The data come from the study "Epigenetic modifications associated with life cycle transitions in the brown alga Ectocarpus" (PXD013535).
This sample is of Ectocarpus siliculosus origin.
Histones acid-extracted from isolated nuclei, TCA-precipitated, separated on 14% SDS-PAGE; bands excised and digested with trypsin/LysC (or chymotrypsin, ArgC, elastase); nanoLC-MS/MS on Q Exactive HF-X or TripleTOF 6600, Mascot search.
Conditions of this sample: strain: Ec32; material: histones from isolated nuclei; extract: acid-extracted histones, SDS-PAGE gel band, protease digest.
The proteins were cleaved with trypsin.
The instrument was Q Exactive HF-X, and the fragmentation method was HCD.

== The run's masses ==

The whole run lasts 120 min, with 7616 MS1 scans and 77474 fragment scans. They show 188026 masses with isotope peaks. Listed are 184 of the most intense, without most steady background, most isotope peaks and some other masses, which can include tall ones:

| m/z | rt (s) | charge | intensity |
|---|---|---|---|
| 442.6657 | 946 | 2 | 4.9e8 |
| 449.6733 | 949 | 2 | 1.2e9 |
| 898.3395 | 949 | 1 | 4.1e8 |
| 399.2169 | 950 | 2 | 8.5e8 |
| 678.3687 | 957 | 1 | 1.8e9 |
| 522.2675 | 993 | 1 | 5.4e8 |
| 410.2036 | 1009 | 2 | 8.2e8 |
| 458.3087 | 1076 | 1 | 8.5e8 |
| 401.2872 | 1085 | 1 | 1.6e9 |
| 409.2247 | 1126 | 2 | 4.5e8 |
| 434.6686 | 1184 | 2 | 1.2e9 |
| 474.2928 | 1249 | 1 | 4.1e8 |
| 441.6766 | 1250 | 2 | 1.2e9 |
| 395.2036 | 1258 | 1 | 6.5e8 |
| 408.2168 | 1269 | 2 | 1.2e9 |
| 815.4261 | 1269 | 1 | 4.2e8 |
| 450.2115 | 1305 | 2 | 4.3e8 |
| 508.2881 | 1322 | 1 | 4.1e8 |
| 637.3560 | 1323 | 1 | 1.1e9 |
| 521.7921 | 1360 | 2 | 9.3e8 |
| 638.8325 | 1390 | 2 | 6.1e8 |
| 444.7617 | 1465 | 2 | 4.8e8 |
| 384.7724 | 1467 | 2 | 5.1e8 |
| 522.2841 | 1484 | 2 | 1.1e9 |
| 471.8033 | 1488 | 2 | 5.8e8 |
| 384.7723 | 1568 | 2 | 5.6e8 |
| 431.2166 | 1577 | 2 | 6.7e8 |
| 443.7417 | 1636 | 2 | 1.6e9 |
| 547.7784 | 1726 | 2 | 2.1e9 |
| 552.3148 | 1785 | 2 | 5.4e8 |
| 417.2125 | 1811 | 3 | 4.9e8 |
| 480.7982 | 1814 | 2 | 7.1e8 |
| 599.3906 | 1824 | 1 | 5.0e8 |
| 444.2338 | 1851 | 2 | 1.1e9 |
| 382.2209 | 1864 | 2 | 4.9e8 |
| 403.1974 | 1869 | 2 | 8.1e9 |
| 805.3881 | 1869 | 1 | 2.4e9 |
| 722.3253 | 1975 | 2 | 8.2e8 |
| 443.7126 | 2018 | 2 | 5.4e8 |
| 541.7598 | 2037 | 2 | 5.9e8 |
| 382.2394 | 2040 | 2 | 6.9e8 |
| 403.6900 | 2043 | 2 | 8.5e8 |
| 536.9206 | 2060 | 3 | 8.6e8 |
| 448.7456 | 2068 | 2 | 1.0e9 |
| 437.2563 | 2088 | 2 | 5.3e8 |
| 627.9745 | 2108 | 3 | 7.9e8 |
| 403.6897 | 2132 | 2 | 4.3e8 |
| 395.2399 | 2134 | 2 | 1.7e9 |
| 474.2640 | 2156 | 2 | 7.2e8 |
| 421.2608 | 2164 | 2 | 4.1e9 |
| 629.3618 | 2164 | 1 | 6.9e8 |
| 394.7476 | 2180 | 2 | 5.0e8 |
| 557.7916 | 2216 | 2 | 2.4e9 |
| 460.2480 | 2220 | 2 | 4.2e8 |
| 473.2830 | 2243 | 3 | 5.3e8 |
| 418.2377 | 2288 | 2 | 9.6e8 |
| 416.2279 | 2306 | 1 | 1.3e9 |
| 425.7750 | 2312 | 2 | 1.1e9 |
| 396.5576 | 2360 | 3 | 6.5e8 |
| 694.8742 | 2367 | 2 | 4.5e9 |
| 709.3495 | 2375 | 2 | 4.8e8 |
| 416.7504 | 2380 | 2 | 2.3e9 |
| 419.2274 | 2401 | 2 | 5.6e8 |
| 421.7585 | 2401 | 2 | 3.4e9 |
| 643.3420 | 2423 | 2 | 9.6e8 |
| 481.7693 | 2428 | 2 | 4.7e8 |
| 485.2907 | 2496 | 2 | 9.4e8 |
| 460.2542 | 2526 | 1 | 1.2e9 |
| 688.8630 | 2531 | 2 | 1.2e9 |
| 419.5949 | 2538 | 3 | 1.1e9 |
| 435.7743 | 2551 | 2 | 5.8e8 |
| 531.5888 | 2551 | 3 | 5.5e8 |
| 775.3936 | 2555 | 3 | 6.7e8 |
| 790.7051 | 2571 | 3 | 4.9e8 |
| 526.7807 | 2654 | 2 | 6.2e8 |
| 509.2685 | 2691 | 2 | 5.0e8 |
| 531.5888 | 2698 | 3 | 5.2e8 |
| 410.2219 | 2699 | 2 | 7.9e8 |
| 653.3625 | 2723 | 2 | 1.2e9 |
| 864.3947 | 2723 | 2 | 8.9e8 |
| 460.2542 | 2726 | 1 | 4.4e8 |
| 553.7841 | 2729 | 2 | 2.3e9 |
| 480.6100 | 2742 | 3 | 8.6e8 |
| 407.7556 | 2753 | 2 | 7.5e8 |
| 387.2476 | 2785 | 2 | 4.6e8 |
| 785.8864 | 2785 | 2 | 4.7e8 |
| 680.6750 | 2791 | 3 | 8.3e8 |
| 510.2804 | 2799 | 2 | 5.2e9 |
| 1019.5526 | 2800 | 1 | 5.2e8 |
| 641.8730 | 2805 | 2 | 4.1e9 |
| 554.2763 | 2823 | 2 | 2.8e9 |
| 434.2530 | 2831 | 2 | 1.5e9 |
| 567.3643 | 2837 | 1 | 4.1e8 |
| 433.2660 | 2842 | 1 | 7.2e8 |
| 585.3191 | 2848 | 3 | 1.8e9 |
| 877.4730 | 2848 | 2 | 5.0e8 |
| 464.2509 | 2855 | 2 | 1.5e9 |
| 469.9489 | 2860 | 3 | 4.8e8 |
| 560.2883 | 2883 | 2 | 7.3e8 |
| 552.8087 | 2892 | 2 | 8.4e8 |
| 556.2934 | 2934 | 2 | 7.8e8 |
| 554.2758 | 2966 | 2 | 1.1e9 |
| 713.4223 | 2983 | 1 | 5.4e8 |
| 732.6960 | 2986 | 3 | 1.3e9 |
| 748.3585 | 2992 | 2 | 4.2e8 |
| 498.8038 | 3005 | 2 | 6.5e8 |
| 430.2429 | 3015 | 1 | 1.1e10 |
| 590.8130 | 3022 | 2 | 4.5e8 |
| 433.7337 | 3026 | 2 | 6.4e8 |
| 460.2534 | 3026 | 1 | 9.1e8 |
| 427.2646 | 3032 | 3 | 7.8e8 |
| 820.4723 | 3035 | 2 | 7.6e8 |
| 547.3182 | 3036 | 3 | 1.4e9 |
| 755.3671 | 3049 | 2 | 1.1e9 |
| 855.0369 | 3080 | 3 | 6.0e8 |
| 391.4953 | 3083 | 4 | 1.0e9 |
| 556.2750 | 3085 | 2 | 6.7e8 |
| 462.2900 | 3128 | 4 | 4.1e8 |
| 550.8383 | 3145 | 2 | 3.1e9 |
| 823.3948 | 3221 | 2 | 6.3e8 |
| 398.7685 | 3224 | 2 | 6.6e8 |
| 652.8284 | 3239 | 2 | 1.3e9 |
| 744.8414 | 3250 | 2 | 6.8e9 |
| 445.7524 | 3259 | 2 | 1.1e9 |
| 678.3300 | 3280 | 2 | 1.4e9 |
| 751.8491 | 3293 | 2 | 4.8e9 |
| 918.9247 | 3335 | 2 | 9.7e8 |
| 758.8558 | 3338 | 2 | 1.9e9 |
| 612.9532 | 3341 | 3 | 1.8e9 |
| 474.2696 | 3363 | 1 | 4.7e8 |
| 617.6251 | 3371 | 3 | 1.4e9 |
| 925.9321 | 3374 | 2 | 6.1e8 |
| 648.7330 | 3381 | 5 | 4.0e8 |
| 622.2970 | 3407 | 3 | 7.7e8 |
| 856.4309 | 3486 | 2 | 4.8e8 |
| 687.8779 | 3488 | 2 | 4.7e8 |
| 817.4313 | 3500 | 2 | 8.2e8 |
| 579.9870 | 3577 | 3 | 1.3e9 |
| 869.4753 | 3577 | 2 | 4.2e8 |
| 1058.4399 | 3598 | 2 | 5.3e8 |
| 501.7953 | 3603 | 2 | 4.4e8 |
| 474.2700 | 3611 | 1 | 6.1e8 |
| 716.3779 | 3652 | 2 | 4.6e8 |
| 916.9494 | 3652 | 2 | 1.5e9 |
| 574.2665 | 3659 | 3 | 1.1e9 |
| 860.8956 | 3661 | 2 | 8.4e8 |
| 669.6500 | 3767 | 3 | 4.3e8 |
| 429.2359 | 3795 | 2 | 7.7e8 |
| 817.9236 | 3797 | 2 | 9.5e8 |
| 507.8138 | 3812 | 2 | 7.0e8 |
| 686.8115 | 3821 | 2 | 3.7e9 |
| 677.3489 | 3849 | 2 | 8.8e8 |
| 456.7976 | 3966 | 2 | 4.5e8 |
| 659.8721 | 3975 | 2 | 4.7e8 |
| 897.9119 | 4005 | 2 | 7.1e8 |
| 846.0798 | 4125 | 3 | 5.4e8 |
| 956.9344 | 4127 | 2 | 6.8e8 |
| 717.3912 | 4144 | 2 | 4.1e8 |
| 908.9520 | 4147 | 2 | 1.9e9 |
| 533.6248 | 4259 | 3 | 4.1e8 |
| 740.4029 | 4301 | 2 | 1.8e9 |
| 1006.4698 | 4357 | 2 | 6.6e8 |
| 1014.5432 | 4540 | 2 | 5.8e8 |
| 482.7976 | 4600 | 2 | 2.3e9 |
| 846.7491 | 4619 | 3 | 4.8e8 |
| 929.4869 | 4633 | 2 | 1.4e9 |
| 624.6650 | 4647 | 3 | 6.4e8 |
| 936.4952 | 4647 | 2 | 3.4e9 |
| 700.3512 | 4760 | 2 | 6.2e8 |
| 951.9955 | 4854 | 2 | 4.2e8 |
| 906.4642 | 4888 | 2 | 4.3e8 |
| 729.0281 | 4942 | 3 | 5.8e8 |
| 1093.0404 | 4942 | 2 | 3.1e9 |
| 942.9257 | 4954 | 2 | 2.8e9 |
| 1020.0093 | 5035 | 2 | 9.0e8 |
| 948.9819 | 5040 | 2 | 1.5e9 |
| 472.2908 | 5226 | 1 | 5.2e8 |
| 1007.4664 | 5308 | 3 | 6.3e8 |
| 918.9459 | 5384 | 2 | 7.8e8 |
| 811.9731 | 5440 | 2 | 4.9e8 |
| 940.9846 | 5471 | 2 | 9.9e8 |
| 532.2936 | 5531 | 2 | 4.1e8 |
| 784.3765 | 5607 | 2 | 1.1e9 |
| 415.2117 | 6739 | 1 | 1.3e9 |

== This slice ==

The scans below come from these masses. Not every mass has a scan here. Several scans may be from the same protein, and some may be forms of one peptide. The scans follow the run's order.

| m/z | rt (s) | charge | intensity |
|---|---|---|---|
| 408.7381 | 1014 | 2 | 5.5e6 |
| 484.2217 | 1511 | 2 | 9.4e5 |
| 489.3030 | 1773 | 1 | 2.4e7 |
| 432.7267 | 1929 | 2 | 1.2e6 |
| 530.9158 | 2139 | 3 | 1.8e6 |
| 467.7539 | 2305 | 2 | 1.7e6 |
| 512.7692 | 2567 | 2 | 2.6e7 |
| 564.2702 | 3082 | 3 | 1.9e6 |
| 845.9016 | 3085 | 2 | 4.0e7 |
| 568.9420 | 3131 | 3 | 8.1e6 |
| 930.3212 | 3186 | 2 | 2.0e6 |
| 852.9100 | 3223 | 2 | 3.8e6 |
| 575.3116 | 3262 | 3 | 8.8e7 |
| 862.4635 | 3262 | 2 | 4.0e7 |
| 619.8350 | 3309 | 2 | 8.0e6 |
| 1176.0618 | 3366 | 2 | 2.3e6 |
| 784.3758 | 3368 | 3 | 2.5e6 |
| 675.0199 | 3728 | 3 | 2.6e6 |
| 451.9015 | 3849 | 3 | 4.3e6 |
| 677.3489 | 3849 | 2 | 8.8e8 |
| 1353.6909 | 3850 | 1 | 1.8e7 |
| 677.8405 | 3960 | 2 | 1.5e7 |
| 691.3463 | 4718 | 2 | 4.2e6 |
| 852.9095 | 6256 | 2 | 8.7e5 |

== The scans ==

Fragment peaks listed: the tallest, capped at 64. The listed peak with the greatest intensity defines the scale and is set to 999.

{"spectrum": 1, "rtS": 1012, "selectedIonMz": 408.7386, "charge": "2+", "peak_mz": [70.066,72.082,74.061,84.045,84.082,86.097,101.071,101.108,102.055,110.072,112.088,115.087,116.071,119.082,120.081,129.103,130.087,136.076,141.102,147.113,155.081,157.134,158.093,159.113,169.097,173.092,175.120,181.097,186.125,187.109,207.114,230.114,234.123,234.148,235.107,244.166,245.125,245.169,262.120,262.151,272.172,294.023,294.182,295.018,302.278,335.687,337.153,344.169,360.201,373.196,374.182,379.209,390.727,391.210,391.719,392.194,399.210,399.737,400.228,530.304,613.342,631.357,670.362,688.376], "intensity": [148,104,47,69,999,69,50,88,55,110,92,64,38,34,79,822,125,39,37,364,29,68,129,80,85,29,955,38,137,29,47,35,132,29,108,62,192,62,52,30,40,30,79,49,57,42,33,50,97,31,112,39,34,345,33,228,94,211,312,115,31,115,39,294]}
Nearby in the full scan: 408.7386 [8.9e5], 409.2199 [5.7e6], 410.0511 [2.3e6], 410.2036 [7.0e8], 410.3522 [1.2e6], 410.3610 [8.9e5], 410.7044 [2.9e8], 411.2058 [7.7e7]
Annotation:
175.120 → y(1)
360.201 → y(3)
530.304 → y(5)
631.357 → y(6)
688.376 → y(7)
186.125 → b(2)
158.093 → y(1)-NH3
613.342 → y(6)-H2O
670.362 → y(7)-H2O
335.687 → y(7)-H2O^2+
169.097 → b(2)-NH3
101.108 → a(1)
399.737 → p-H2O^2+
400.228 → p-NH3^2+
74.061 → imm. T
84.082 → imm. K-NH3
86.097 → imm. L/I
112.088 → imm. R-NH3
Best hit: KGTGLANR
How sure: 99%
From: Manganese stabilising protein (PsbO, D8LG03)

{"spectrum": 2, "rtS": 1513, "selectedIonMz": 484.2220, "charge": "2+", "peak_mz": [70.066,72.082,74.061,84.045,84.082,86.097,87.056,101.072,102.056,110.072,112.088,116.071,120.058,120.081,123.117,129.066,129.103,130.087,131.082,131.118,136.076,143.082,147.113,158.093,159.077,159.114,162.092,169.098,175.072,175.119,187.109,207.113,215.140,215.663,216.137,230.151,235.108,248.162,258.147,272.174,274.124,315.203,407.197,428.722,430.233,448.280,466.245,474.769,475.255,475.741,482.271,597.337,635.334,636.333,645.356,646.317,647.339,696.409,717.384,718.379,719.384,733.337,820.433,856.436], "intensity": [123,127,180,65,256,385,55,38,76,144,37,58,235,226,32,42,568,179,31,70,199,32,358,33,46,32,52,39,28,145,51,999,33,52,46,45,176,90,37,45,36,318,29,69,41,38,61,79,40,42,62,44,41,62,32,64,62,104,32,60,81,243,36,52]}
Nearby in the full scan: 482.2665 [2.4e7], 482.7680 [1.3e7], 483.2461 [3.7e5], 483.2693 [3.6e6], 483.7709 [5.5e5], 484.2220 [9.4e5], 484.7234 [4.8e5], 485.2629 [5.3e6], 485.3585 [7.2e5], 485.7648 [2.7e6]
Annotation:
147.113 → y(1)
315.203 → y(3)
430.233 → y(4)
733.337 → y(7)
235.108 → b(2)
129.103 → y(1)-H2O
130.087 → y(1)-NH3
207.113 → a(2)
70.066 → imm. P
84.045 → imm. E-H2O
84.082 → imm. K-NH3
102.056 → imm. E
120.081 → imm. F
Best hit: SFSSEDPAK
How sure: 99%
From: V-type proton ATPase subunit S1/VOA1 transmembrane domain-containing protein (Esi_0024_0146, D8LJ92)

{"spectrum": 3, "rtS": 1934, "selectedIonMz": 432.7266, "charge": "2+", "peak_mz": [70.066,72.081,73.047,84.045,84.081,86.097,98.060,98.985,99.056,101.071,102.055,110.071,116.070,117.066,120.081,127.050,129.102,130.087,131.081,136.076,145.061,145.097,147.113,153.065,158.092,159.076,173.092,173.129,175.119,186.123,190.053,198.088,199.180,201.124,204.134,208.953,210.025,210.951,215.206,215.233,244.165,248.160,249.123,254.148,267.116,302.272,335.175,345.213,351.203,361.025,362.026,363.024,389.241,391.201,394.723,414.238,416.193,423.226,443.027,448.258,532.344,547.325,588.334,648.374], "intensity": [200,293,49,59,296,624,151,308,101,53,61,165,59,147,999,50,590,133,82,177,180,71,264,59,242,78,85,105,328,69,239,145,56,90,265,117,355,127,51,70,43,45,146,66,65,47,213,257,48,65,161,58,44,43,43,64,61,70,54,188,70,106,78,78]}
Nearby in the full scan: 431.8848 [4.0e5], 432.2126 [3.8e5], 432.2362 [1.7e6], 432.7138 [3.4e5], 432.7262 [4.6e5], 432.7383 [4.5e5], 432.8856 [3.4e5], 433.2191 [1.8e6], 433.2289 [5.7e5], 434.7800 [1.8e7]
Annotation: none
Best hit: no peptide assigned

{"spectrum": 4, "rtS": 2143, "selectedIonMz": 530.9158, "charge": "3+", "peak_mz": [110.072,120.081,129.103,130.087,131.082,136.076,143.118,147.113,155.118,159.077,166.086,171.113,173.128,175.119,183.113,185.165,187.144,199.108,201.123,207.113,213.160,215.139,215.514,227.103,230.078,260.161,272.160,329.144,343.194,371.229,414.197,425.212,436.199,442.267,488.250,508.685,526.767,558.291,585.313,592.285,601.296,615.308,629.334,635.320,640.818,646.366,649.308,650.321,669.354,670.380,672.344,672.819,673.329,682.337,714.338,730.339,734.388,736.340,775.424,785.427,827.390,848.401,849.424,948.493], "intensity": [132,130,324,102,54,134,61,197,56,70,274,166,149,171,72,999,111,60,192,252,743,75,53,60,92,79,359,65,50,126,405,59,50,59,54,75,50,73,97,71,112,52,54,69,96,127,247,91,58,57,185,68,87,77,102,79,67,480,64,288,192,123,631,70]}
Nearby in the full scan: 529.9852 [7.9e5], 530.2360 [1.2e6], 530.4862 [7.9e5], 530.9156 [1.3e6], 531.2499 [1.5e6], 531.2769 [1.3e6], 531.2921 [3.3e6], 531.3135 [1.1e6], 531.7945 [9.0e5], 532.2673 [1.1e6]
Annotation: none
Best hit: none found

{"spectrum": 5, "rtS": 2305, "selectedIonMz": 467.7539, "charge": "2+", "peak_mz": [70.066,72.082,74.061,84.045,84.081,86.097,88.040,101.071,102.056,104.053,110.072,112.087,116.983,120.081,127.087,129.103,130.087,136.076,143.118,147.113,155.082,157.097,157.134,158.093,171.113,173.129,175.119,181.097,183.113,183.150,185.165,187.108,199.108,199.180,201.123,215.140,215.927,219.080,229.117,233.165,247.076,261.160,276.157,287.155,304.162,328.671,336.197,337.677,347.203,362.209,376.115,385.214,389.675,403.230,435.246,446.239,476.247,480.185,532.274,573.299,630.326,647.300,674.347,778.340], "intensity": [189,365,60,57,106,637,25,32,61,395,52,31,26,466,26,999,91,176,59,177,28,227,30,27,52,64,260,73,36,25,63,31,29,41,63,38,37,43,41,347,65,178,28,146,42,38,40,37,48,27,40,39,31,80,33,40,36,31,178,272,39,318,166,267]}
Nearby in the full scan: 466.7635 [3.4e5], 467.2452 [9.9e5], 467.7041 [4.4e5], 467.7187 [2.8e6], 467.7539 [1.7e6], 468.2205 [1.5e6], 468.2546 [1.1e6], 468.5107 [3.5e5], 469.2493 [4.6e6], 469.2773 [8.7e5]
Annotation:
175.119 → y(1)
347.203 → y(3)
476.247 → y(4)
573.299 → y(5)
287.155 → y(5)^2+
674.347 → y(6)
337.677 → y(6)^2+
261.160 → b(2)
362.209 → b(3)
158.093 → y(1)-NH3
328.671 → y(6)-H2O^2+
385.214 → y(7)-H2O^2+
233.165 → a(2)
70.066 → imm. P
74.061 → imm. T
84.045 → imm. E-H2O
86.097 → imm. L/I
102.056 → imm. E
112.087 → imm. R-NH3
120.081 → imm. F
Best hit: FLTPETAR
How sure: 70%
From: Uncharacterized protein (Esi_0905_0003, D7G8M4), if the peptide is right
Likely also present: GVMDEVER [z=2] - b(2) 157.097, y(2) 304.162, y(3) 403.230, y(4) 532.274, y(5) 647.300, y(6) 778.340

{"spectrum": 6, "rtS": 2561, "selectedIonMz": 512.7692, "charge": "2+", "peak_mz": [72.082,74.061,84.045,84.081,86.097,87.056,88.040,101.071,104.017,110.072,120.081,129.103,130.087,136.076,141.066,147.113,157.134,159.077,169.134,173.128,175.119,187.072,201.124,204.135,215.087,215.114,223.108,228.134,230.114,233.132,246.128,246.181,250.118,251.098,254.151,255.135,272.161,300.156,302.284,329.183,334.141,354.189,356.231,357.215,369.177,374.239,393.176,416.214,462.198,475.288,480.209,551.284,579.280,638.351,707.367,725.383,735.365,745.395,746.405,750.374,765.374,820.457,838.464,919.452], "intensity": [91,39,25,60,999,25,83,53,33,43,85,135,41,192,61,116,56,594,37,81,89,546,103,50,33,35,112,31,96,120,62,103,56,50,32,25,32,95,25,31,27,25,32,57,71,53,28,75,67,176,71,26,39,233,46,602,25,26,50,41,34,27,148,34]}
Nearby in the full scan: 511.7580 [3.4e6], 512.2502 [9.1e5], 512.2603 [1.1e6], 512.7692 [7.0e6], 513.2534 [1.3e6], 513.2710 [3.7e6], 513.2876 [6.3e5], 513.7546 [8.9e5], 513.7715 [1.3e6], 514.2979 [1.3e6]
Annotation:
147.113 → y(1)
246.181 → y(2)
374.239 → y(3)
475.288 → y(4)
638.351 → y(5)
725.383 → y(6)
838.464 → y(7)
187.072 → b(2)
300.156 → b(3)
129.103 → y(1)-H2O
130.087 → y(1)-NH3
356.231 → y(3)-H2O
357.215 → y(3)-NH3
707.367 → y(6)-H2O
354.189 → y(6)-H2O^2+
820.457 → y(7)-H2O
369.177 → b(4)-H2O
88.040 → a(1)
159.077 → a(2)
272.161 → a(3)
173.128 → internal LS-CO
201.124 → internal LS
228.134 → internal QV
230.114 → internal TQ
329.183 → internal TQV
393.176 → internal YTQ
480.209 → internal SYTQ
72.082 → imm. V
74.061 → imm. T
84.045 → imm. Q-NH3
84.081 → imm. K-NH3
86.097 → imm. L/I
101.071 → imm. Q
136.076 → imm. Y
Best hit: DALSYTQVK
How sure: 99%
From: Manganese stabilising protein (PsbO, D8LG03)

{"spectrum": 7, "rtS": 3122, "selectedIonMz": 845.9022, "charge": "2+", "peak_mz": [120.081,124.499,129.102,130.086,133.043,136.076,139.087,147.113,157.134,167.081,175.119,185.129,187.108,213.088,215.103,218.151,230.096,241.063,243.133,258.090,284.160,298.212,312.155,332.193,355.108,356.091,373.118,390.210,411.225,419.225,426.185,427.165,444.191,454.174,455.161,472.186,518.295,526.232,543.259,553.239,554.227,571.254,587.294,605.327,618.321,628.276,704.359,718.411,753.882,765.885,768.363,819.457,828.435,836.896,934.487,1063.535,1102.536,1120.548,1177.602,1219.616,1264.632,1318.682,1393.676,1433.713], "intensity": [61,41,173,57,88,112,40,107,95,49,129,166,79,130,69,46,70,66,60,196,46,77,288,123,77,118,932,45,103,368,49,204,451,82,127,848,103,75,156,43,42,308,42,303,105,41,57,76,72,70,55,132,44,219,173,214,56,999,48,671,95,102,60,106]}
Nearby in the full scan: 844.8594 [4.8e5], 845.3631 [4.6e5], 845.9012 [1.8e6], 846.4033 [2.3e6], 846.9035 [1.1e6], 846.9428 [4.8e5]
Annotation:
147.113 → y(1)
218.151 → y(2)
332.193 → y(4)
419.225 → y(5)
518.295 → y(6)
605.327 → y(7)
718.411 → y(8)
819.457 → y(9)
934.487 → y(10)
1063.535 → y(11)
1120.548 → y(12)
1219.616 → y(13)
1318.682 → y(14)
1433.713 → y(15)
765.885 → y(16)^2+
258.090 → b(2)
373.118 → b(3)
472.186 → b(4)
571.254 → b(5)
628.276 → b(6)
129.102 → y(1)-H2O
130.086 → y(1)-NH3
1102.536 → y(12)-H2O
355.108 → b(3)-H2O
454.174 → b(4)-H2O
553.239 → b(5)-H2O
133.043 → a(1)
230.096 → a(2)
444.191 → a(4)
543.259 → a(5)
836.896 → p-H2O^2+
187.108 → internal SV
213.088 → internal PD
215.103 → internal DV
312.155 → internal PDV
411.225 → internal PDVV
Best hit: C[Carbamidomethyl]PDVVGEDTISVSGGAK
How sure: 99%
From: Manganese stabilising protein (PsbO, D8LG03)

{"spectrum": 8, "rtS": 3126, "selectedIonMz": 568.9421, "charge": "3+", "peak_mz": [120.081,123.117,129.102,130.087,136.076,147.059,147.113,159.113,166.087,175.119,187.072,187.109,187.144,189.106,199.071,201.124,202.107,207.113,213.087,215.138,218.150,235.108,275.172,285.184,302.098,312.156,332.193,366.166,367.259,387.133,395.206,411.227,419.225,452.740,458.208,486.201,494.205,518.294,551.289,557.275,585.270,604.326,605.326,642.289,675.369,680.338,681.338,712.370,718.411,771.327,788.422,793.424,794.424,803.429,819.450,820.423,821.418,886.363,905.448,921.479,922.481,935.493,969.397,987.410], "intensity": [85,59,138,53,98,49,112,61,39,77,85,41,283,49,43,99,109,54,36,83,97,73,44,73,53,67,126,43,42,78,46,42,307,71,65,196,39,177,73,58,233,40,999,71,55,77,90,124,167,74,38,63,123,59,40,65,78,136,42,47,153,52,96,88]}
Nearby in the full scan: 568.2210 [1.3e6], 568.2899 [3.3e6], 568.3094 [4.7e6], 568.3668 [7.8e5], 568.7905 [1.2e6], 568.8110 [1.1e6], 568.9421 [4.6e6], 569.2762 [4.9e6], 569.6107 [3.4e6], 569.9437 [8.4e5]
Against scan 7, the neutral mass is about 14.01 Da heavier. The peaks in common include that scan's y(1), y(2), y(4), y(5), y(6), y(7), y(8) and y(9). Shifted by that mass: scan 7's b(3) to 387.133, b(4) to 486.201, b(5) to 585.270, b(6) to 642.289.
Annotation:
147.113 → y(1)
218.150 → y(2)
275.172 → y(3)
332.193 → y(4)
419.225 → y(5)
518.294 → y(6)
605.326 → y(7)
718.411 → y(8)
819.450 → y(9)
387.133 → b(3)
486.201 → b(4)
585.270 → b(5)
642.289 → b(6)
771.327 → b(7)
886.363 → b(8)
987.410 → b(9)
129.102 → y(1)-H2O
130.087 → y(1)-NH3
201.124 → y(2)-NH3
969.397 → b(9)-H2O
147.059 → a(1)
458.208 → a(4)
557.275 → a(5)
159.113 → internal SV-CO
187.072 → internal GE
187.109 → internal SV
187.144 → internal TI-CO
213.087 → internal PD
215.138 → internal TI
302.098 → internal GED
312.156 → internal PDV
411.227 → internal PDVV
Best hit: C[Propionamide]PDVVGEDTISVSGGAK
How sure: 70%
From: Manganese stabilising protein (PsbO, D8LG03), if the peptide is right

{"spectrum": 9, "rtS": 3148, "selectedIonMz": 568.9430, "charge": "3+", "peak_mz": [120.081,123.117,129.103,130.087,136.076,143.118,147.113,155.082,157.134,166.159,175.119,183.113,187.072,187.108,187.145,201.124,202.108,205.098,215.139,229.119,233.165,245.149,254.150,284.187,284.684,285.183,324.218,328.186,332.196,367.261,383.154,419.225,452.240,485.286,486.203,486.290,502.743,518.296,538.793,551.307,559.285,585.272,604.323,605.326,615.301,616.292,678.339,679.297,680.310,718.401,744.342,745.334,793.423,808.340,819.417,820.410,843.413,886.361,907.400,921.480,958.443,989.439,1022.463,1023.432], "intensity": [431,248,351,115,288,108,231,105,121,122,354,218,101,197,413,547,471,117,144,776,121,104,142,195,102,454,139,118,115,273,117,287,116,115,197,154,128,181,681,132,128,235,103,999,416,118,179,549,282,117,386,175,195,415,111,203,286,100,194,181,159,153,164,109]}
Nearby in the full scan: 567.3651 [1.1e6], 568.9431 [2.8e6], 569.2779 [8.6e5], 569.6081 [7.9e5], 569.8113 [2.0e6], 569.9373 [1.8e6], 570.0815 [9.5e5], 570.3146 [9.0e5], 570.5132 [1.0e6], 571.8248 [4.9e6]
Annotation: none
Best hit: no peptide assigned

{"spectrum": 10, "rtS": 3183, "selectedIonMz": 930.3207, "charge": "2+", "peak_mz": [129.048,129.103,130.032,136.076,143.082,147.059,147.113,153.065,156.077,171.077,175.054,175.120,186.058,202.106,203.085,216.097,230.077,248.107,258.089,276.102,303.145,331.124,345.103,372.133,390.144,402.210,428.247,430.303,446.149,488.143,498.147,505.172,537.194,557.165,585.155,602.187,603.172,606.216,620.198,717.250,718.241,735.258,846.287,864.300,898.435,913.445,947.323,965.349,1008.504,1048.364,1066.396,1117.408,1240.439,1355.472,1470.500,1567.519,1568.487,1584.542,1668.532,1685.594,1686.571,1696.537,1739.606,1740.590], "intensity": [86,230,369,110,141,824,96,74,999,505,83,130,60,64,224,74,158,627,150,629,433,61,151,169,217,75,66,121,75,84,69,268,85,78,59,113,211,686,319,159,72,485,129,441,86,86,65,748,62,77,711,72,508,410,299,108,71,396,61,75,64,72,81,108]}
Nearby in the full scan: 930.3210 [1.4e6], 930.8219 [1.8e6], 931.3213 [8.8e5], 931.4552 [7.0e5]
Annotation: none
Best hit: none found

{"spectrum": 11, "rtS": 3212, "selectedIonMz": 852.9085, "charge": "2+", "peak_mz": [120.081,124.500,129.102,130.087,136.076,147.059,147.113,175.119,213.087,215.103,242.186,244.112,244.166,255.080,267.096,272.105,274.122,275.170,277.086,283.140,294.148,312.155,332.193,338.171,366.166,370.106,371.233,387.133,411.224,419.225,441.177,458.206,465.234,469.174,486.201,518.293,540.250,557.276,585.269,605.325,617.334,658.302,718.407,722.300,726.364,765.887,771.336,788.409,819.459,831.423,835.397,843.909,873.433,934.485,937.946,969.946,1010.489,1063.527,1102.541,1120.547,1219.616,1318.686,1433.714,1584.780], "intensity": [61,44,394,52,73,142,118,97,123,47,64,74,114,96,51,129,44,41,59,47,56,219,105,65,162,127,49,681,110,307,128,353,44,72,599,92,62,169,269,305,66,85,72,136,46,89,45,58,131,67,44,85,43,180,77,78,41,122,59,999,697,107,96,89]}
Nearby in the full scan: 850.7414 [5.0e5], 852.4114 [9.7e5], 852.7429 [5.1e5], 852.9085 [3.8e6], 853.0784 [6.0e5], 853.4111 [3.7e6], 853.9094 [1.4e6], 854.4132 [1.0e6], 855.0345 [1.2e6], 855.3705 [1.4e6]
Compared with scan 7, this peptide measures about 14.01 Da heavier. Shared peaks include that scan's y(9), y(10), y(11), y(12), y(13), y(14), y(15) and y(16)^2+. Shifted by that mass: that scan's b(2) to 272.105, b(3) to 387.133, b(4) to 486.201, b(5) to 585.269.
Annotation:
147.113 → y(1)
275.170 → y(3)
332.193 → y(4)
419.225 → y(5)
518.293 → y(6)
605.325 → y(7)
718.407 → y(8)
819.459 → y(9)
934.485 → y(10)
1063.527 → y(11)
1120.547 → y(12)
1219.616 → y(13)
1318.686 → y(14)
1433.714 → y(15)
765.887 → y(16)^2+
272.105 → b(2)
387.133 → b(3)
486.201 → b(4)
585.269 → b(5)
771.336 → b(7)
129.102 → y(1)-H2O
130.087 → y(1)-NH3
1102.541 → y(12)-H2O
147.059 → a(1)
244.112 → a(2)
458.206 → a(4)
557.276 → a(5)
843.909 → p-H2O^2+
213.087 → internal PD
215.103 → internal DV
312.155 → internal PDV
411.224 → internal PDVV
Best hit: C[Propionamide]PDVVGEDTISVSGGAK
How sure: 90%
From: Manganese stabilising protein (PsbO, D8LG03)

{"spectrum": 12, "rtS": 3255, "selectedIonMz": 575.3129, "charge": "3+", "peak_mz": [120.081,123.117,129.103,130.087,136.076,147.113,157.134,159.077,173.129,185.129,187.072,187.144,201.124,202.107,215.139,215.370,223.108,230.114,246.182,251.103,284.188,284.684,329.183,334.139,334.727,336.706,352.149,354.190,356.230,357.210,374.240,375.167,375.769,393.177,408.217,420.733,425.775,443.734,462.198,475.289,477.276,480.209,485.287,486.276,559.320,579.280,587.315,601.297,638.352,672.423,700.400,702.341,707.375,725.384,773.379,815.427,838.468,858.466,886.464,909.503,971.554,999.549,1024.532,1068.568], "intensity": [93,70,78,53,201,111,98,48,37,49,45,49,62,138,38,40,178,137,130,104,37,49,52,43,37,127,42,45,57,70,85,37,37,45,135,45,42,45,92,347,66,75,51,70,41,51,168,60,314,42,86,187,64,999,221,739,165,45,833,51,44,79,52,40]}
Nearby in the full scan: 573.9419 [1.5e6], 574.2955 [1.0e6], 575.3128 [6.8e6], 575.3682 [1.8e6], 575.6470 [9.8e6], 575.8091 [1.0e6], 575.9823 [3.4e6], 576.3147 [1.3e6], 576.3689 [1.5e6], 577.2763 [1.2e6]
Against scan 6, the neutral mass is about 699.39 Da heavier. Recurring here: that scan's y(1), y(2), y(3), y(4), y(5), y(6) and y(7). Moved by the same mass: scan 6's b(2) to 886.464 (b(8) here), b(3) to 999.549 (b(9) here).
Annotation:
147.113 → y(1)
246.182 → y(2)
374.240 → y(3)
475.289 → y(4)
638.352 → y(5)
725.384 → y(6)
838.468 → y(7)
909.503 → y(8)
1024.532 → y(9)
215.139 → b(2)
587.315 → b(5)
700.400 → b(6)
815.427 → b(7)
408.217 → b(7)^2+
886.464 → b(8)
443.734 → b(8)^2+
999.549 → b(9)
129.103 → y(1)-H2O
130.087 → y(1)-NH3
356.230 → y(3)-H2O
357.210 → y(3)-NH3
707.375 → y(6)-H2O
354.190 → y(6)-H2O^2+
1068.568 → b(10)-H2O
187.144 → a(2)
559.320 → a(5)
858.466 → a(8)
971.554 → a(9)
157.134 → internal AL-CO
159.077 → internal DA-CO
173.129 → internal LS-CO
185.129 → internal AL
187.072 → internal DA
201.124 → internal LS
223.108 → internal SY-CO
230.114 → internal TQ
251.103 → internal SY
329.183 → internal TQV
334.139 → internal SYT-H2O
352.149 → internal SYT
375.167 → internal YTQ-H2O
393.177 → internal YTQ
480.209 → internal SYTQ
136.076 → imm. Y
Best hit: ITRDTLDALSYTQVK
How sure: 99%
From: Manganese stabilising protein (PsbO, D8LG03)

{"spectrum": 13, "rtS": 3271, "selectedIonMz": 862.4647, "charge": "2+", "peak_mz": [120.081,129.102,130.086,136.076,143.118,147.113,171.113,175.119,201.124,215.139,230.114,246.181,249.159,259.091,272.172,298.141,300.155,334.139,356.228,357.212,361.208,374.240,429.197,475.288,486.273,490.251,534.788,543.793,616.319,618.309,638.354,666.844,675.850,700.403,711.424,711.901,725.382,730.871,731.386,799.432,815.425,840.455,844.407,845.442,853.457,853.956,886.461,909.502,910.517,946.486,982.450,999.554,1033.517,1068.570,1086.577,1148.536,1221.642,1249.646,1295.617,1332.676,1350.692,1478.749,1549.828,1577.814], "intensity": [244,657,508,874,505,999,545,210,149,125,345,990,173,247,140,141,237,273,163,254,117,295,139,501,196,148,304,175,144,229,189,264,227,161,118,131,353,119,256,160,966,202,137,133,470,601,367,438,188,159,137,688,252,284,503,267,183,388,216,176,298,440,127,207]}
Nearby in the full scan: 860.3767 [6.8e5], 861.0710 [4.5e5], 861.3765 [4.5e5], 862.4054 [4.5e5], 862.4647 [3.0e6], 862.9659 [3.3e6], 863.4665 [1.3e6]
Same neutral mass as scan 12, in a different charge state and at about the same time. The peaks in common include scan 12's b(9), y(1), y(2), y(3), y(4), y(5), y(6) and y(8).
Annotation:
147.113 → y(1)
246.181 → y(2)
374.240 → y(3)
475.288 → y(4)
638.354 → y(5)
725.382 → y(6)
909.502 → y(8)
215.139 → b(2)
486.273 → b(4)
700.403 → b(6)
815.425 → b(7)
886.461 → b(8)
999.554 → b(9)
1086.577 → b(10)
543.793 → b(10)^2+
1249.646 → b(11)
1350.692 → b(12)
675.850 → b(12)^2+
1478.749 → b(13)
1577.814 → b(14)
129.102 → y(1)-H2O
130.086 → y(1)-NH3
356.228 → y(3)-H2O
357.212 → y(3)-NH3
1221.642 → y(11)-NH3
1068.570 → b(10)-H2O
534.788 → b(10)-H2O^2+
616.319 → b(11)-H2O^2+
1332.676 → b(12)-H2O
666.844 → b(12)-H2O^2+
730.871 → b(13)-H2O^2+
1549.828 → a(14)
853.457 → p-H2O^2+
853.956 → p-NH3^2+
201.124 → internal LS
230.114 → internal TQ
300.155 → internal LDA
136.076 → imm. Y
Best hit: ITRDTLDALSYTQVK
How sure: 99%
From: Manganese stabilising protein (PsbO, D8LG03)

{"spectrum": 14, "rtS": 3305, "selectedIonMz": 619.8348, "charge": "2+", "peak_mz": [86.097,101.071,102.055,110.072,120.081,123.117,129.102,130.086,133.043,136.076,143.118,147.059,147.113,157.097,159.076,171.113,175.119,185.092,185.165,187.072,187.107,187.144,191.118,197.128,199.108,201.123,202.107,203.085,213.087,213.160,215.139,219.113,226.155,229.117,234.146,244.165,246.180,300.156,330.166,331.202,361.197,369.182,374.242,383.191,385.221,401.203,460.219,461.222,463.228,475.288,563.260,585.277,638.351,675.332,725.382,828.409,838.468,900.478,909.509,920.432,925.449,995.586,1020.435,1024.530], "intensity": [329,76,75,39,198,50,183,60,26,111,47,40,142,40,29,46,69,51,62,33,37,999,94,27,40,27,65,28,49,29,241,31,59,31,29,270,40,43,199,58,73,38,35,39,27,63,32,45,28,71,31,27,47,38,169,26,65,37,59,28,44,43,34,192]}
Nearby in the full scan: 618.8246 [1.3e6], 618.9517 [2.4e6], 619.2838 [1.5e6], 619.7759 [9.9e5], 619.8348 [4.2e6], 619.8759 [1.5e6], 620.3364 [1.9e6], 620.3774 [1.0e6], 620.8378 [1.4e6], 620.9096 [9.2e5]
Against scan 6, this peptide measures about 214.13 Da heavier. Recurring here: that scan's y(1), y(2), y(3), y(4), y(5), y(6) and y(7). Moved by the same mass: scan 6's b(2) to 401.203 (b(4) here).
Annotation:
147.113 → y(1)
246.180 → y(2)
374.242 → y(3)
475.288 → y(4)
638.351 → y(5)
725.382 → y(6)
838.468 → y(7)
909.509 → y(8)
1024.530 → y(9)
215.139 → b(2)
330.166 → b(3)
401.203 → b(4)
129.102 → y(1)-H2O
130.086 → y(1)-NH3
197.128 → b(2)-H2O
383.191 → b(4)-H2O
187.144 → a(2)
159.076 → internal DA-CO
187.072 → internal DA
201.123 → internal LS
229.117 → internal LD
300.156 → internal LDA
86.097 → imm. L/I
101.071 → imm. Q
136.076 → imm. Y
Best hit: TLDALSYTQVK
How sure: 99%
From: Manganese stabilising protein (PsbO, D8LG03)

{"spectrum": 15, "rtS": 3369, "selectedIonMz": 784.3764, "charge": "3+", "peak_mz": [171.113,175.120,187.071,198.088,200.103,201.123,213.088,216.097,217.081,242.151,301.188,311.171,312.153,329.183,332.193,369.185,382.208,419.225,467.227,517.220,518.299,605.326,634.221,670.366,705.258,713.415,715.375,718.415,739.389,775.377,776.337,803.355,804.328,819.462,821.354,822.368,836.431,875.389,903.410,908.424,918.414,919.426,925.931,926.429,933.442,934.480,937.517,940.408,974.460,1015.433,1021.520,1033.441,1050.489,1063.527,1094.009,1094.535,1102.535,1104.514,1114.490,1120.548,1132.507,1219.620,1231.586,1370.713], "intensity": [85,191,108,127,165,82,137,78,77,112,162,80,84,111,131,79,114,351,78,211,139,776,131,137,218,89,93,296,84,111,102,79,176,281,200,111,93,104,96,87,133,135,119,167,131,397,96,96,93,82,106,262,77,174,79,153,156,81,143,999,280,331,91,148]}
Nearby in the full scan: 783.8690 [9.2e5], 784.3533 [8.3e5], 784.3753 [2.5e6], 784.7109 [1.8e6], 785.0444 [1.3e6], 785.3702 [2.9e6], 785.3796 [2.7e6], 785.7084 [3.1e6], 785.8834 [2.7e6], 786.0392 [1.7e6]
Compared with scan 7, the neutral mass is about 660.32 Da heavier. Recurring here: that scan's y(6), y(7), y(8), y(9), y(10), y(11), y(12) and y(13). Shifted by that mass: that scan's b(2) to 918.414 (b(9) here), b(3) to 1033.441 (b(10) here), b(4) to 1132.507 (b(11) here), b(5) to 1231.586 (b(12) here).
Annotation:
332.193 → y(4)
419.225 → y(5)
518.299 → y(6)
605.326 → y(7)
718.415 → y(8)
819.462 → y(9)
934.480 → y(10)
1063.527 → y(11)
1120.548 → y(12)
1219.620 → y(13)
919.426 → y(18)^2+
216.097 → b(3)
329.183 → b(4)
670.366 → b(7)
821.354 → b(8)
918.414 → b(9)
1033.441 → b(10)
517.220 → b(10)^2+
1132.507 → b(11)
1231.586 → b(12)
201.123 → y(2)-NH3
1102.535 → y(12)-H2O
198.088 → b(3)-H2O
311.171 → b(4)-H2O
382.208 → b(5)-H2O
803.355 → b(8)-H2O
804.328 → b(8)-NH3
1015.433 → b(10)-H2O
1114.490 → b(11)-H2O
908.424 → b(18)-H2O^2+
1094.009 → b(23)-H2O^2+
301.188 → a(4)
1104.514 → a(11)
171.113 → internal GL
187.071 → internal GE
213.088 → internal PD
217.081 → internal DT
242.151 → internal GLA
312.153 → internal PDV
Best hit: GTGLANRC[Trioxidation]PDVVGEDTISVSGGAK
How sure: 90%
From: Manganese stabilising protein (PsbO, D8LG03)

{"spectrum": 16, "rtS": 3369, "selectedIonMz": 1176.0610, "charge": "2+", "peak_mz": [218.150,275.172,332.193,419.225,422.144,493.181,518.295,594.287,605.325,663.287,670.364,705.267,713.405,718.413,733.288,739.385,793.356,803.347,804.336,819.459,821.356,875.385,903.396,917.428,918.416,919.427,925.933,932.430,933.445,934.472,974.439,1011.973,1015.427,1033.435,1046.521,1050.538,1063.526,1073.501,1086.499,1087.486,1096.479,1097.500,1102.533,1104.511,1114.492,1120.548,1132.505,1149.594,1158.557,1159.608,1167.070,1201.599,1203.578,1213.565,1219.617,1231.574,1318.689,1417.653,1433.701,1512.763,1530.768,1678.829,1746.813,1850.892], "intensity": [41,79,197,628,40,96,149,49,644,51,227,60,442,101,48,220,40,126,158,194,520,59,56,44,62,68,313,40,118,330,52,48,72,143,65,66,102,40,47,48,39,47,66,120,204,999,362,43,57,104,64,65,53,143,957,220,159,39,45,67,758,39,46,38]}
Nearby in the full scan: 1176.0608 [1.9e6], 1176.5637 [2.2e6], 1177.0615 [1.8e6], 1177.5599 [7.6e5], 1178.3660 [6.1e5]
Same neutral mass as scan 15, at another charge and at about the same time. Recurring here: that scan's y(6), y(7), y(8), y(9), y(11), y(12), y(13) and y(18)^2+.
Annotation:
218.150 → y(2)
275.172 → y(3)
332.193 → y(4)
419.225 → y(5)
518.295 → y(6)
605.325 → y(7)
718.413 → y(8)
819.459 → y(9)
1063.526 → y(11)
1120.548 → y(12)
1219.617 → y(13)
1318.689 → y(14)
1433.701 → y(15)
1530.768 → y(16)
919.427 → y(18)^2+
1011.973 → y(20)^2+
670.364 → b(7)
821.356 → b(8)
918.416 → b(9)
1033.435 → b(10)
1132.505 → b(11)
1231.574 → b(12)
1417.653 → b(14)
1746.813 → b(17)
917.428 → b(18)^2+
1102.533 → y(12)-H2O
1201.599 → y(13)-H2O
1512.763 → y(16)-H2O
803.347 → b(8)-H2O
804.336 → b(8)-NH3
1015.427 → b(10)-H2O
1114.492 → b(11)-H2O
1213.565 → b(12)-H2O
1104.511 → a(11)
1203.578 → a(12)
422.144 → internal NRC[Trioxidation]
493.181 → internal ANRC[Trioxidation]
Best hit: GTGLANRC[Trioxidation]PDVVGEDTISVSGGAK
How sure: 90%
From: Manganese stabilising protein (PsbO, D8LG03)

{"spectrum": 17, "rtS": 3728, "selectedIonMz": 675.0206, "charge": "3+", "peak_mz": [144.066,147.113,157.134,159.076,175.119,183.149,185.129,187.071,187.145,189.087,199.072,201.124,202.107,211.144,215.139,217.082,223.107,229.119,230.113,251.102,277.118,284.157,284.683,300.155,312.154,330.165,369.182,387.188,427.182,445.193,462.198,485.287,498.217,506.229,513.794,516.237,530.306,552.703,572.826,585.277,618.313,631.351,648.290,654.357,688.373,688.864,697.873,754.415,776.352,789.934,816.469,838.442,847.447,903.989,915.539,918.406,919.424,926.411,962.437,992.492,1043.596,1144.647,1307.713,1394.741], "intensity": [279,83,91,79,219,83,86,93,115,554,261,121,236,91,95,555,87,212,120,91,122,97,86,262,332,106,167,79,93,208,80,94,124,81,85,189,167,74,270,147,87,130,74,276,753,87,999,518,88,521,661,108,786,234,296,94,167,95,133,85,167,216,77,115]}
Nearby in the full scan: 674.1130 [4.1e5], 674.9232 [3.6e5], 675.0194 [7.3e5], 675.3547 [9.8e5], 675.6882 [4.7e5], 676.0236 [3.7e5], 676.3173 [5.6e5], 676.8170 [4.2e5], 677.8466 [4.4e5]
Against scan 1, the neutral mass is about 1206.58 Da heavier. Recurring here: that scan's y(1), y(5), y(6) and y(7).
Annotation:
175.119 → y(1)
530.306 → y(5)
631.351 → y(6)
688.373 → y(7)
816.469 → y(8)
915.539 → y(9)
1043.596 → y(10)
1144.647 → y(11)
572.826 → y(11)^2+
1307.713 → y(12)
654.357 → y(12)^2+
1394.741 → y(13)
697.873 → y(13)^2+
754.415 → y(14)^2+
789.934 → y(15)^2+
847.447 → y(16)^2+
903.989 → y(17)^2+
217.082 → b(2)
330.165 → b(3)
445.193 → b(4)
688.864 → y(13)-H2O^2+
838.442 → y(16)-H2O^2+
199.072 → b(2)-H2O
312.154 → b(3)-H2O
427.182 → b(4)-H2O
498.217 → b(5)-H2O
189.087 → a(2)
157.134 → internal AL-CO
159.076 → internal GT
185.129 → internal AL
187.071 → internal DA
187.145 → internal TL-CO
201.124 → internal LS
215.139 → internal TL
223.107 → internal SY-CO
229.119 → internal LD
230.113 → internal TQ
251.102 → internal SY
300.155 → internal LDA
387.188 → internal DALS
Best hit: DTLDALSYTQVKGTGLANR
How sure: 99%
From: Manganese stabilising protein (PsbO, D8LG03)

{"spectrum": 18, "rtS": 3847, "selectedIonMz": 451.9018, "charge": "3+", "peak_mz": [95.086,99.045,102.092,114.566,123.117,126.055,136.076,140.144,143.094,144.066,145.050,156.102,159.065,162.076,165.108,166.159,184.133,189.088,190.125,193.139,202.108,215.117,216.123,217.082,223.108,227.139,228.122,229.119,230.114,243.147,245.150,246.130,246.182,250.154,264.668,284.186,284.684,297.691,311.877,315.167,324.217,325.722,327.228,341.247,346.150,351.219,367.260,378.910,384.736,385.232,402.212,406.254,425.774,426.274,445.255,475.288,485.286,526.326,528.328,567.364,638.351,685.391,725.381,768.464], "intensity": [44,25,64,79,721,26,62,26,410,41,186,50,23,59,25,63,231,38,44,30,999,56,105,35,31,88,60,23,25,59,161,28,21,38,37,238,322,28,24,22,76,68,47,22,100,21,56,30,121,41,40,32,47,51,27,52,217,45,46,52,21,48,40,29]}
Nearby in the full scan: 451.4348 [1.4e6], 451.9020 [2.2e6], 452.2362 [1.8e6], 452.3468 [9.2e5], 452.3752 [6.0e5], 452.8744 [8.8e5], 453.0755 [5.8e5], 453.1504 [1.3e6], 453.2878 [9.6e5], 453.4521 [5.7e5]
Compared with scan 14, this peptide measures about 115.03 Da heavier. Recurring here: scan 14's y(2), y(4), y(5) and y(6).
Annotation:
246.182 → y(2)
475.288 → y(4)
638.351 → y(5)
725.381 → y(6)
217.082 → b(2)
189.088 → a(2)
136.076 → imm. Y
Best hit: DTLDALSYTQVK
How sure: 90%
From: Manganese stabilising protein (PsbO, D8LG03)

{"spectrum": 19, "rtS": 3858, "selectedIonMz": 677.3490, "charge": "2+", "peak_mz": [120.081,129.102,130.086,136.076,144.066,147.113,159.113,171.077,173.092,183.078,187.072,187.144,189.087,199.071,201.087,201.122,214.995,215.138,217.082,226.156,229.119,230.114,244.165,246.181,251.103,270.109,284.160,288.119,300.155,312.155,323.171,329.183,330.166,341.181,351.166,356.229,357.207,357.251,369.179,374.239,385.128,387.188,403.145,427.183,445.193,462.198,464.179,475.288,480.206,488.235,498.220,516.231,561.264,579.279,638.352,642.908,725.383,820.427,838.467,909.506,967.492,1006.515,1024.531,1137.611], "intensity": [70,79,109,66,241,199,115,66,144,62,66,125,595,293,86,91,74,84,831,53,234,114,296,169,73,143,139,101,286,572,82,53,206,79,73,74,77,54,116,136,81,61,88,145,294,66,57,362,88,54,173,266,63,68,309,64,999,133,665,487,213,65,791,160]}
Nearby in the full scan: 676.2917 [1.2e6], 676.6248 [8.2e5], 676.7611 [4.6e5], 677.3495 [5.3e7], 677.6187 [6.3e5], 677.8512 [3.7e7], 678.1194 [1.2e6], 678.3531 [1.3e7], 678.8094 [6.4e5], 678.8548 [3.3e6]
The same neutral mass as scan 18, at another charge and at about the same time. Recurring here: that scan's b(2), y(2), y(4), y(5) and y(6).
Annotation:
147.113 → y(1)
246.181 → y(2)
374.239 → y(3)
475.288 → y(4)
638.352 → y(5)
725.383 → y(6)
838.467 → y(7)
909.506 → y(8)
1024.531 → y(9)
1137.611 → y(10)
217.082 → b(2)
330.166 → b(3)
445.193 → b(4)
516.231 → b(5)
129.102 → y(1)-H2O
130.086 → y(1)-NH3
356.229 → y(3)-H2O
1006.515 → y(9)-H2O
199.071 → b(2)-H2O
312.155 → b(3)-H2O
427.183 → b(4)-H2O
498.220 → b(5)-H2O
189.087 → a(2)
488.235 → a(5)
187.072 → internal DA
187.144 → internal TL-CO
201.122 → internal LS
215.138 → internal TL
229.119 → internal LD
230.114 → internal TQ
251.103 → internal SY
300.155 → internal LDA
329.183 → internal TQV
387.188 → internal DALS
480.206 → internal SYTQ
136.076 → imm. Y
Best hit: DTLDALSYTQVK
How sure: 99%
From: Manganese stabilising protein (PsbO, D8LG03)

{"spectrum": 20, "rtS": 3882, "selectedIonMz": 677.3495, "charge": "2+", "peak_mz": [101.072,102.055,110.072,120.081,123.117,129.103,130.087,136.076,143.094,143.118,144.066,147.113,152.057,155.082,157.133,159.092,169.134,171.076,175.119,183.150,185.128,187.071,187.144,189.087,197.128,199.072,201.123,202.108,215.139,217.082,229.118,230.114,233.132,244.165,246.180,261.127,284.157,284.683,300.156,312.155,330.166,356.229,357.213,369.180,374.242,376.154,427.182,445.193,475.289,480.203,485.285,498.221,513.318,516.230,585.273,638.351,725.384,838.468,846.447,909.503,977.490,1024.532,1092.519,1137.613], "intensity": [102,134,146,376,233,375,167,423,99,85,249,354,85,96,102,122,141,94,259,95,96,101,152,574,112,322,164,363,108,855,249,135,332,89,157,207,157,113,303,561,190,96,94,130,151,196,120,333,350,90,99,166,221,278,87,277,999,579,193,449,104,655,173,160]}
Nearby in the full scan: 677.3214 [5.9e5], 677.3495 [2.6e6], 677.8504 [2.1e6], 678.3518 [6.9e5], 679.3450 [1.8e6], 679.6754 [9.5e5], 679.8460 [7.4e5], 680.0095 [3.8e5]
The same neutral mass as scan 18, at another charge. Recurring here: scan 18's b(2), y(2), y(4), y(5) and y(6).
Annotation:
147.113 → y(1)
246.180 → y(2)
374.242 → y(3)
475.289 → y(4)
638.351 → y(5)
725.384 → y(6)
838.468 → y(7)
909.503 → y(8)
1024.532 → y(9)
1137.613 → y(10)
217.082 → b(2)
330.166 → b(3)
445.193 → b(4)
516.230 → b(5)
129.103 → y(1)-H2O
130.087 → y(1)-NH3
356.229 → y(3)-H2O
357.213 → y(3)-NH3
199.072 → b(2)-H2O
312.155 → b(3)-H2O
427.182 → b(4)-H2O
498.221 → b(5)-H2O
189.087 → a(2)
157.133 → internal AL-CO
185.128 → internal AL
187.071 → internal DA
187.144 → internal TL-CO
197.128 → internal TL-H2O
201.123 → internal LS
215.139 → internal TL
229.118 → internal LD
230.114 → internal TQ
300.156 → internal LDA
101.072 → imm. Q
136.076 → imm. Y
Best hit: DTLDALSYTQVK
How sure: 99%
From: Manganese stabilising protein (PsbO, D8LG03)

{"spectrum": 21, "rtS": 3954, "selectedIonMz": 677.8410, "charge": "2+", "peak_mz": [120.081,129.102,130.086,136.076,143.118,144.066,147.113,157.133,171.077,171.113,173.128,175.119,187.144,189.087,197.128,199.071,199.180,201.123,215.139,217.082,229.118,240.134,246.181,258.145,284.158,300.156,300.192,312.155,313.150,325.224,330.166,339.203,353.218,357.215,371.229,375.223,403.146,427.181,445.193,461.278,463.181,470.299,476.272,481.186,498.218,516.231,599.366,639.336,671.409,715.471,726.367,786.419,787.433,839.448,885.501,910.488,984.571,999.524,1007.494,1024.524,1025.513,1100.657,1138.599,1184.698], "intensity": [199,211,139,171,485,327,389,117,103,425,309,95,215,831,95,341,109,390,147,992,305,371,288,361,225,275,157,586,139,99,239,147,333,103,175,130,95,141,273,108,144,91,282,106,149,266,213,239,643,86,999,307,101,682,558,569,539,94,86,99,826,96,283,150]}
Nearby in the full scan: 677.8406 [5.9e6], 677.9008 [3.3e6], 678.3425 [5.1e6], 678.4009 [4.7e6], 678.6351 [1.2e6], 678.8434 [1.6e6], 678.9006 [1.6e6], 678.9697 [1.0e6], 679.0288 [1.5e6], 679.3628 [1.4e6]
Against scan 20, this peptide measures about 0.98 Da heavier. Recurring here: scan 20's b(2), b(3), b(4), b(5), y(1) and y(2). Moved by the same mass: scan 20's y(3) to 375.223, y(4) to 476.272, y(5) to 639.336, y(6) to 726.367, y(7) to 839.448.
Annotation:
147.113 → y(1)
246.181 → y(2)
375.223 → y(3)
476.272 → y(4)
639.336 → y(5)
726.367 → y(6)
839.448 → y(7)
910.488 → y(8)
1025.513 → y(9)
1138.599 → y(10)
217.082 → b(2)
330.166 → b(3)
445.193 → b(4)
516.231 → b(5)
129.102 → y(1)-H2O
130.086 → y(1)-NH3
357.215 → y(3)-H2O
199.071 → b(2)-H2O
312.155 → b(3)-H2O
427.181 → b(4)-H2O
498.218 → b(5)-H2O
189.087 → a(2)
173.128 → internal LS-CO
187.144 → internal TL-CO
197.128 → internal TL-H2O
201.123 → internal LS
215.139 → internal TL
229.118 → internal LD
300.156 → internal LDA
136.076 → imm. Y
Best hit: DTLDALSYTQ[Deamidated]VK
How sure: 99%
From: Manganese stabilising protein (PsbO, D8LG03)

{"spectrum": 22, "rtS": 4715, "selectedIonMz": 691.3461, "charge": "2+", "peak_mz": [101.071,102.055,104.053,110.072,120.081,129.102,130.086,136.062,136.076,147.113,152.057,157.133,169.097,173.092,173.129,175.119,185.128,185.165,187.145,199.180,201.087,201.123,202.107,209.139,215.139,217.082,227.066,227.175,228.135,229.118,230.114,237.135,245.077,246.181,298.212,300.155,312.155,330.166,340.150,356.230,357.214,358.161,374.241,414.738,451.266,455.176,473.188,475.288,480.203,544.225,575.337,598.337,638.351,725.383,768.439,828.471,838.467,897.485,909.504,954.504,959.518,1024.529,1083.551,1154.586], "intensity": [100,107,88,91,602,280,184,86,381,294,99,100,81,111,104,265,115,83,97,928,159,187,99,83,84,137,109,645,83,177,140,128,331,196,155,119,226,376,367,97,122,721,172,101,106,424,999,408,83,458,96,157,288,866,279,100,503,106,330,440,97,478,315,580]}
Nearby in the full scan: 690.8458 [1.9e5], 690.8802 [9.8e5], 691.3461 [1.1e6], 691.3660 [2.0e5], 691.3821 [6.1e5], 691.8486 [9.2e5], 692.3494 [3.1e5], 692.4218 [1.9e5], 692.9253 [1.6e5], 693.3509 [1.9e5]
Compared with scan 20, this peptide measures about 27.99 Da heavier. The peaks in common include that scan's y(2), y(3), y(4), y(5), y(6), y(7), y(8) and y(9). Shifted by that mass: scan 20's b(2) to 245.077, b(3) to 358.161, b(4) to 473.188, b(5) to 544.225.
Annotation:
147.113 → y(1)
246.181 → y(2)
374.241 → y(3)
475.288 → y(4)
638.351 → y(5)
725.383 → y(6)
838.467 → y(7)
909.504 → y(8)
1024.529 → y(9)
245.077 → b(2)
358.161 → b(3)
473.188 → b(4)
544.225 → b(5)
129.102 → y(1)-H2O
130.086 → y(1)-NH3
356.230 → y(3)-H2O
357.214 → y(3)-NH3
227.066 → b(2)-H2O
340.150 → b(3)-H2O
455.176 → b(4)-H2O
217.082 → a(2)
330.166 → a(3)
157.133 → internal AL-CO
173.129 → internal LS-CO
185.128 → internal AL
187.145 → internal TL-CO
201.123 → internal LS
215.139 → internal TL
228.135 → internal QV
229.118 → internal LD
230.114 → internal TQ
300.155 → internal LDA
101.071 → imm. Q
136.076 → imm. Y
Best hit: [Formyl]-DTLDALSYTQVK
How sure: 90%
From: Manganese stabilising protein (PsbO, D8LG03)

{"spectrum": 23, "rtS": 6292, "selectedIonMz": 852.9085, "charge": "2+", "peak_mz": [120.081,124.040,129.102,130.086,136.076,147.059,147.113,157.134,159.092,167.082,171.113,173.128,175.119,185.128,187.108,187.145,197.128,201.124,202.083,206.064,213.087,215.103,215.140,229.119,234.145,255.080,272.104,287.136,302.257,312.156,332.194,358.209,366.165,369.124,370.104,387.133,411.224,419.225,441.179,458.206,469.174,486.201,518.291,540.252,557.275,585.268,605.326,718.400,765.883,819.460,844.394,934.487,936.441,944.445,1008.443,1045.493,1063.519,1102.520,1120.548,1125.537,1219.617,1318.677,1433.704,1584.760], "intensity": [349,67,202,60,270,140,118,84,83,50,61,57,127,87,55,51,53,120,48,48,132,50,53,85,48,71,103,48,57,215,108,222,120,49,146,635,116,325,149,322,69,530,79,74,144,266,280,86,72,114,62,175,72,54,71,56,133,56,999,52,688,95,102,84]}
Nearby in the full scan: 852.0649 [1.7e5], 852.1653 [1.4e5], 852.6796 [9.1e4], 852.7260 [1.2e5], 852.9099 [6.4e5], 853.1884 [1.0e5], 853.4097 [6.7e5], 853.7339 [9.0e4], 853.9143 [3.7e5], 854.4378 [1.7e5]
The same precursor as scan 11, but 51 min later. Recurring here: scan 11's y(9), y(10), y(11), y(12), y(13), y(14), y(15) and y(16)^2+.
Annotation:
147.113 → y(1)
332.194 → y(4)
419.225 → y(5)
518.291 → y(6)
605.326 → y(7)
718.400 → y(8)
819.460 → y(9)
934.487 → y(10)
1063.519 → y(11)
1120.548 → y(12)
1219.617 → y(13)
1318.677 → y(14)
1433.704 → y(15)
765.883 → y(16)^2+
272.104 → b(2)
387.133 → b(3)
486.201 → b(4)
585.268 → b(5)
129.102 → y(1)-H2O
130.086 → y(1)-NH3
201.124 → y(2)-NH3
1102.520 → y(12)-H2O
369.124 → b(3)-H2O
147.059 → a(1)
458.206 → a(4)
557.275 → a(5)
844.394 → p-NH3^2+
187.108 → internal SV
187.145 → internal TI-CO
197.128 → internal TI-H2O
202.083 → internal SGG
213.087 → internal PD
215.103 → internal DV
215.140 → internal TI
312.156 → internal PDV
411.224 → internal PDVV
Best hit: C[Propionamide]PDVVGEDTISVSGGAK
How sure: 90%
From: Manganese stabilising protein (PsbO, D8LG03)

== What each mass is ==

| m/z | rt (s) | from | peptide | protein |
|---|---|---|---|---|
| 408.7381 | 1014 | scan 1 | KGTGLANR | PsbO |
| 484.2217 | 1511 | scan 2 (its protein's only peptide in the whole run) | SFSSEDPAK | V-type proton ATPase subunit S1/VOA1 transmembrane domain-containing protein (D8LJ92) (rests on one peptide) |
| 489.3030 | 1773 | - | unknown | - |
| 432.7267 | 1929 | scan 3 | unknown | - |
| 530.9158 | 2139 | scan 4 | unknown | - |
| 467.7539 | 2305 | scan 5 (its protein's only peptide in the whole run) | FLTPETAR (uncertain) | Uncharacterized protein (D7G8M4), if the peptide is right (rests on one peptide) |
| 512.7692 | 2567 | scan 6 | DALSYTQVK | PsbO |
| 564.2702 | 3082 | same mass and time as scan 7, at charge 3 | C[Carbamidomethyl]PDVVGEDTISVSGGAK | PsbO |
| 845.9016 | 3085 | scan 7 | C[Carbamidomethyl]PDVVGEDTISVSGGAK | PsbO |
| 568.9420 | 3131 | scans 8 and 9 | C[Propionamide]PDVVGEDTISVSGGAK (uncertain) | PsbO, if the peptide is right |
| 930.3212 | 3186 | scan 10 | unknown | - |
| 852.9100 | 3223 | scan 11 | C[Propionamide]PDVVGEDTISVSGGAK | PsbO |
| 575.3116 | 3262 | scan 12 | ITRDTLDALSYTQVK | PsbO |
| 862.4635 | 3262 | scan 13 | ITRDTLDALSYTQVK | PsbO |
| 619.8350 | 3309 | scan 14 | TLDALSYTQVK | PsbO |
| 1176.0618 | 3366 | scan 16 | GTGLANRC[Trioxidation]PDVVGEDTISVSGGAK | PsbO |
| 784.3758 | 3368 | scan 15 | GTGLANRC[Trioxidation]PDVVGEDTISVSGGAK | PsbO |
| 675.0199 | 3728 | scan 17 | DTLDALSYTQVKGTGLANR | PsbO |
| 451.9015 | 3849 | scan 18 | DTLDALSYTQVK | PsbO |
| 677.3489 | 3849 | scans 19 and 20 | DTLDALSYTQVK | PsbO |
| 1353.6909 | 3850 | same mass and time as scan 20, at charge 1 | DTLDALSYTQVK | PsbO |
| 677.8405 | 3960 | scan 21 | DTLDALSYTQ[Deamidated]VK | PsbO |
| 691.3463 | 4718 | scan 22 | [Formyl]-DTLDALSYTQVK | PsbO |
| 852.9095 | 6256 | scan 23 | C[Propionamide]PDVVGEDTISVSGGAK | PsbO |

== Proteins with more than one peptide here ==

- Scans 1, 6, 7, 11, 12, 13, 14, 15, 16, 17, 18, 19, 20, 21, 22 and 23: 8 peptides of Manganese stabilising protein (PsbO, D8LG03). These scans cover residues 78-116 of its 325 residues. Scan 8 may belong here too.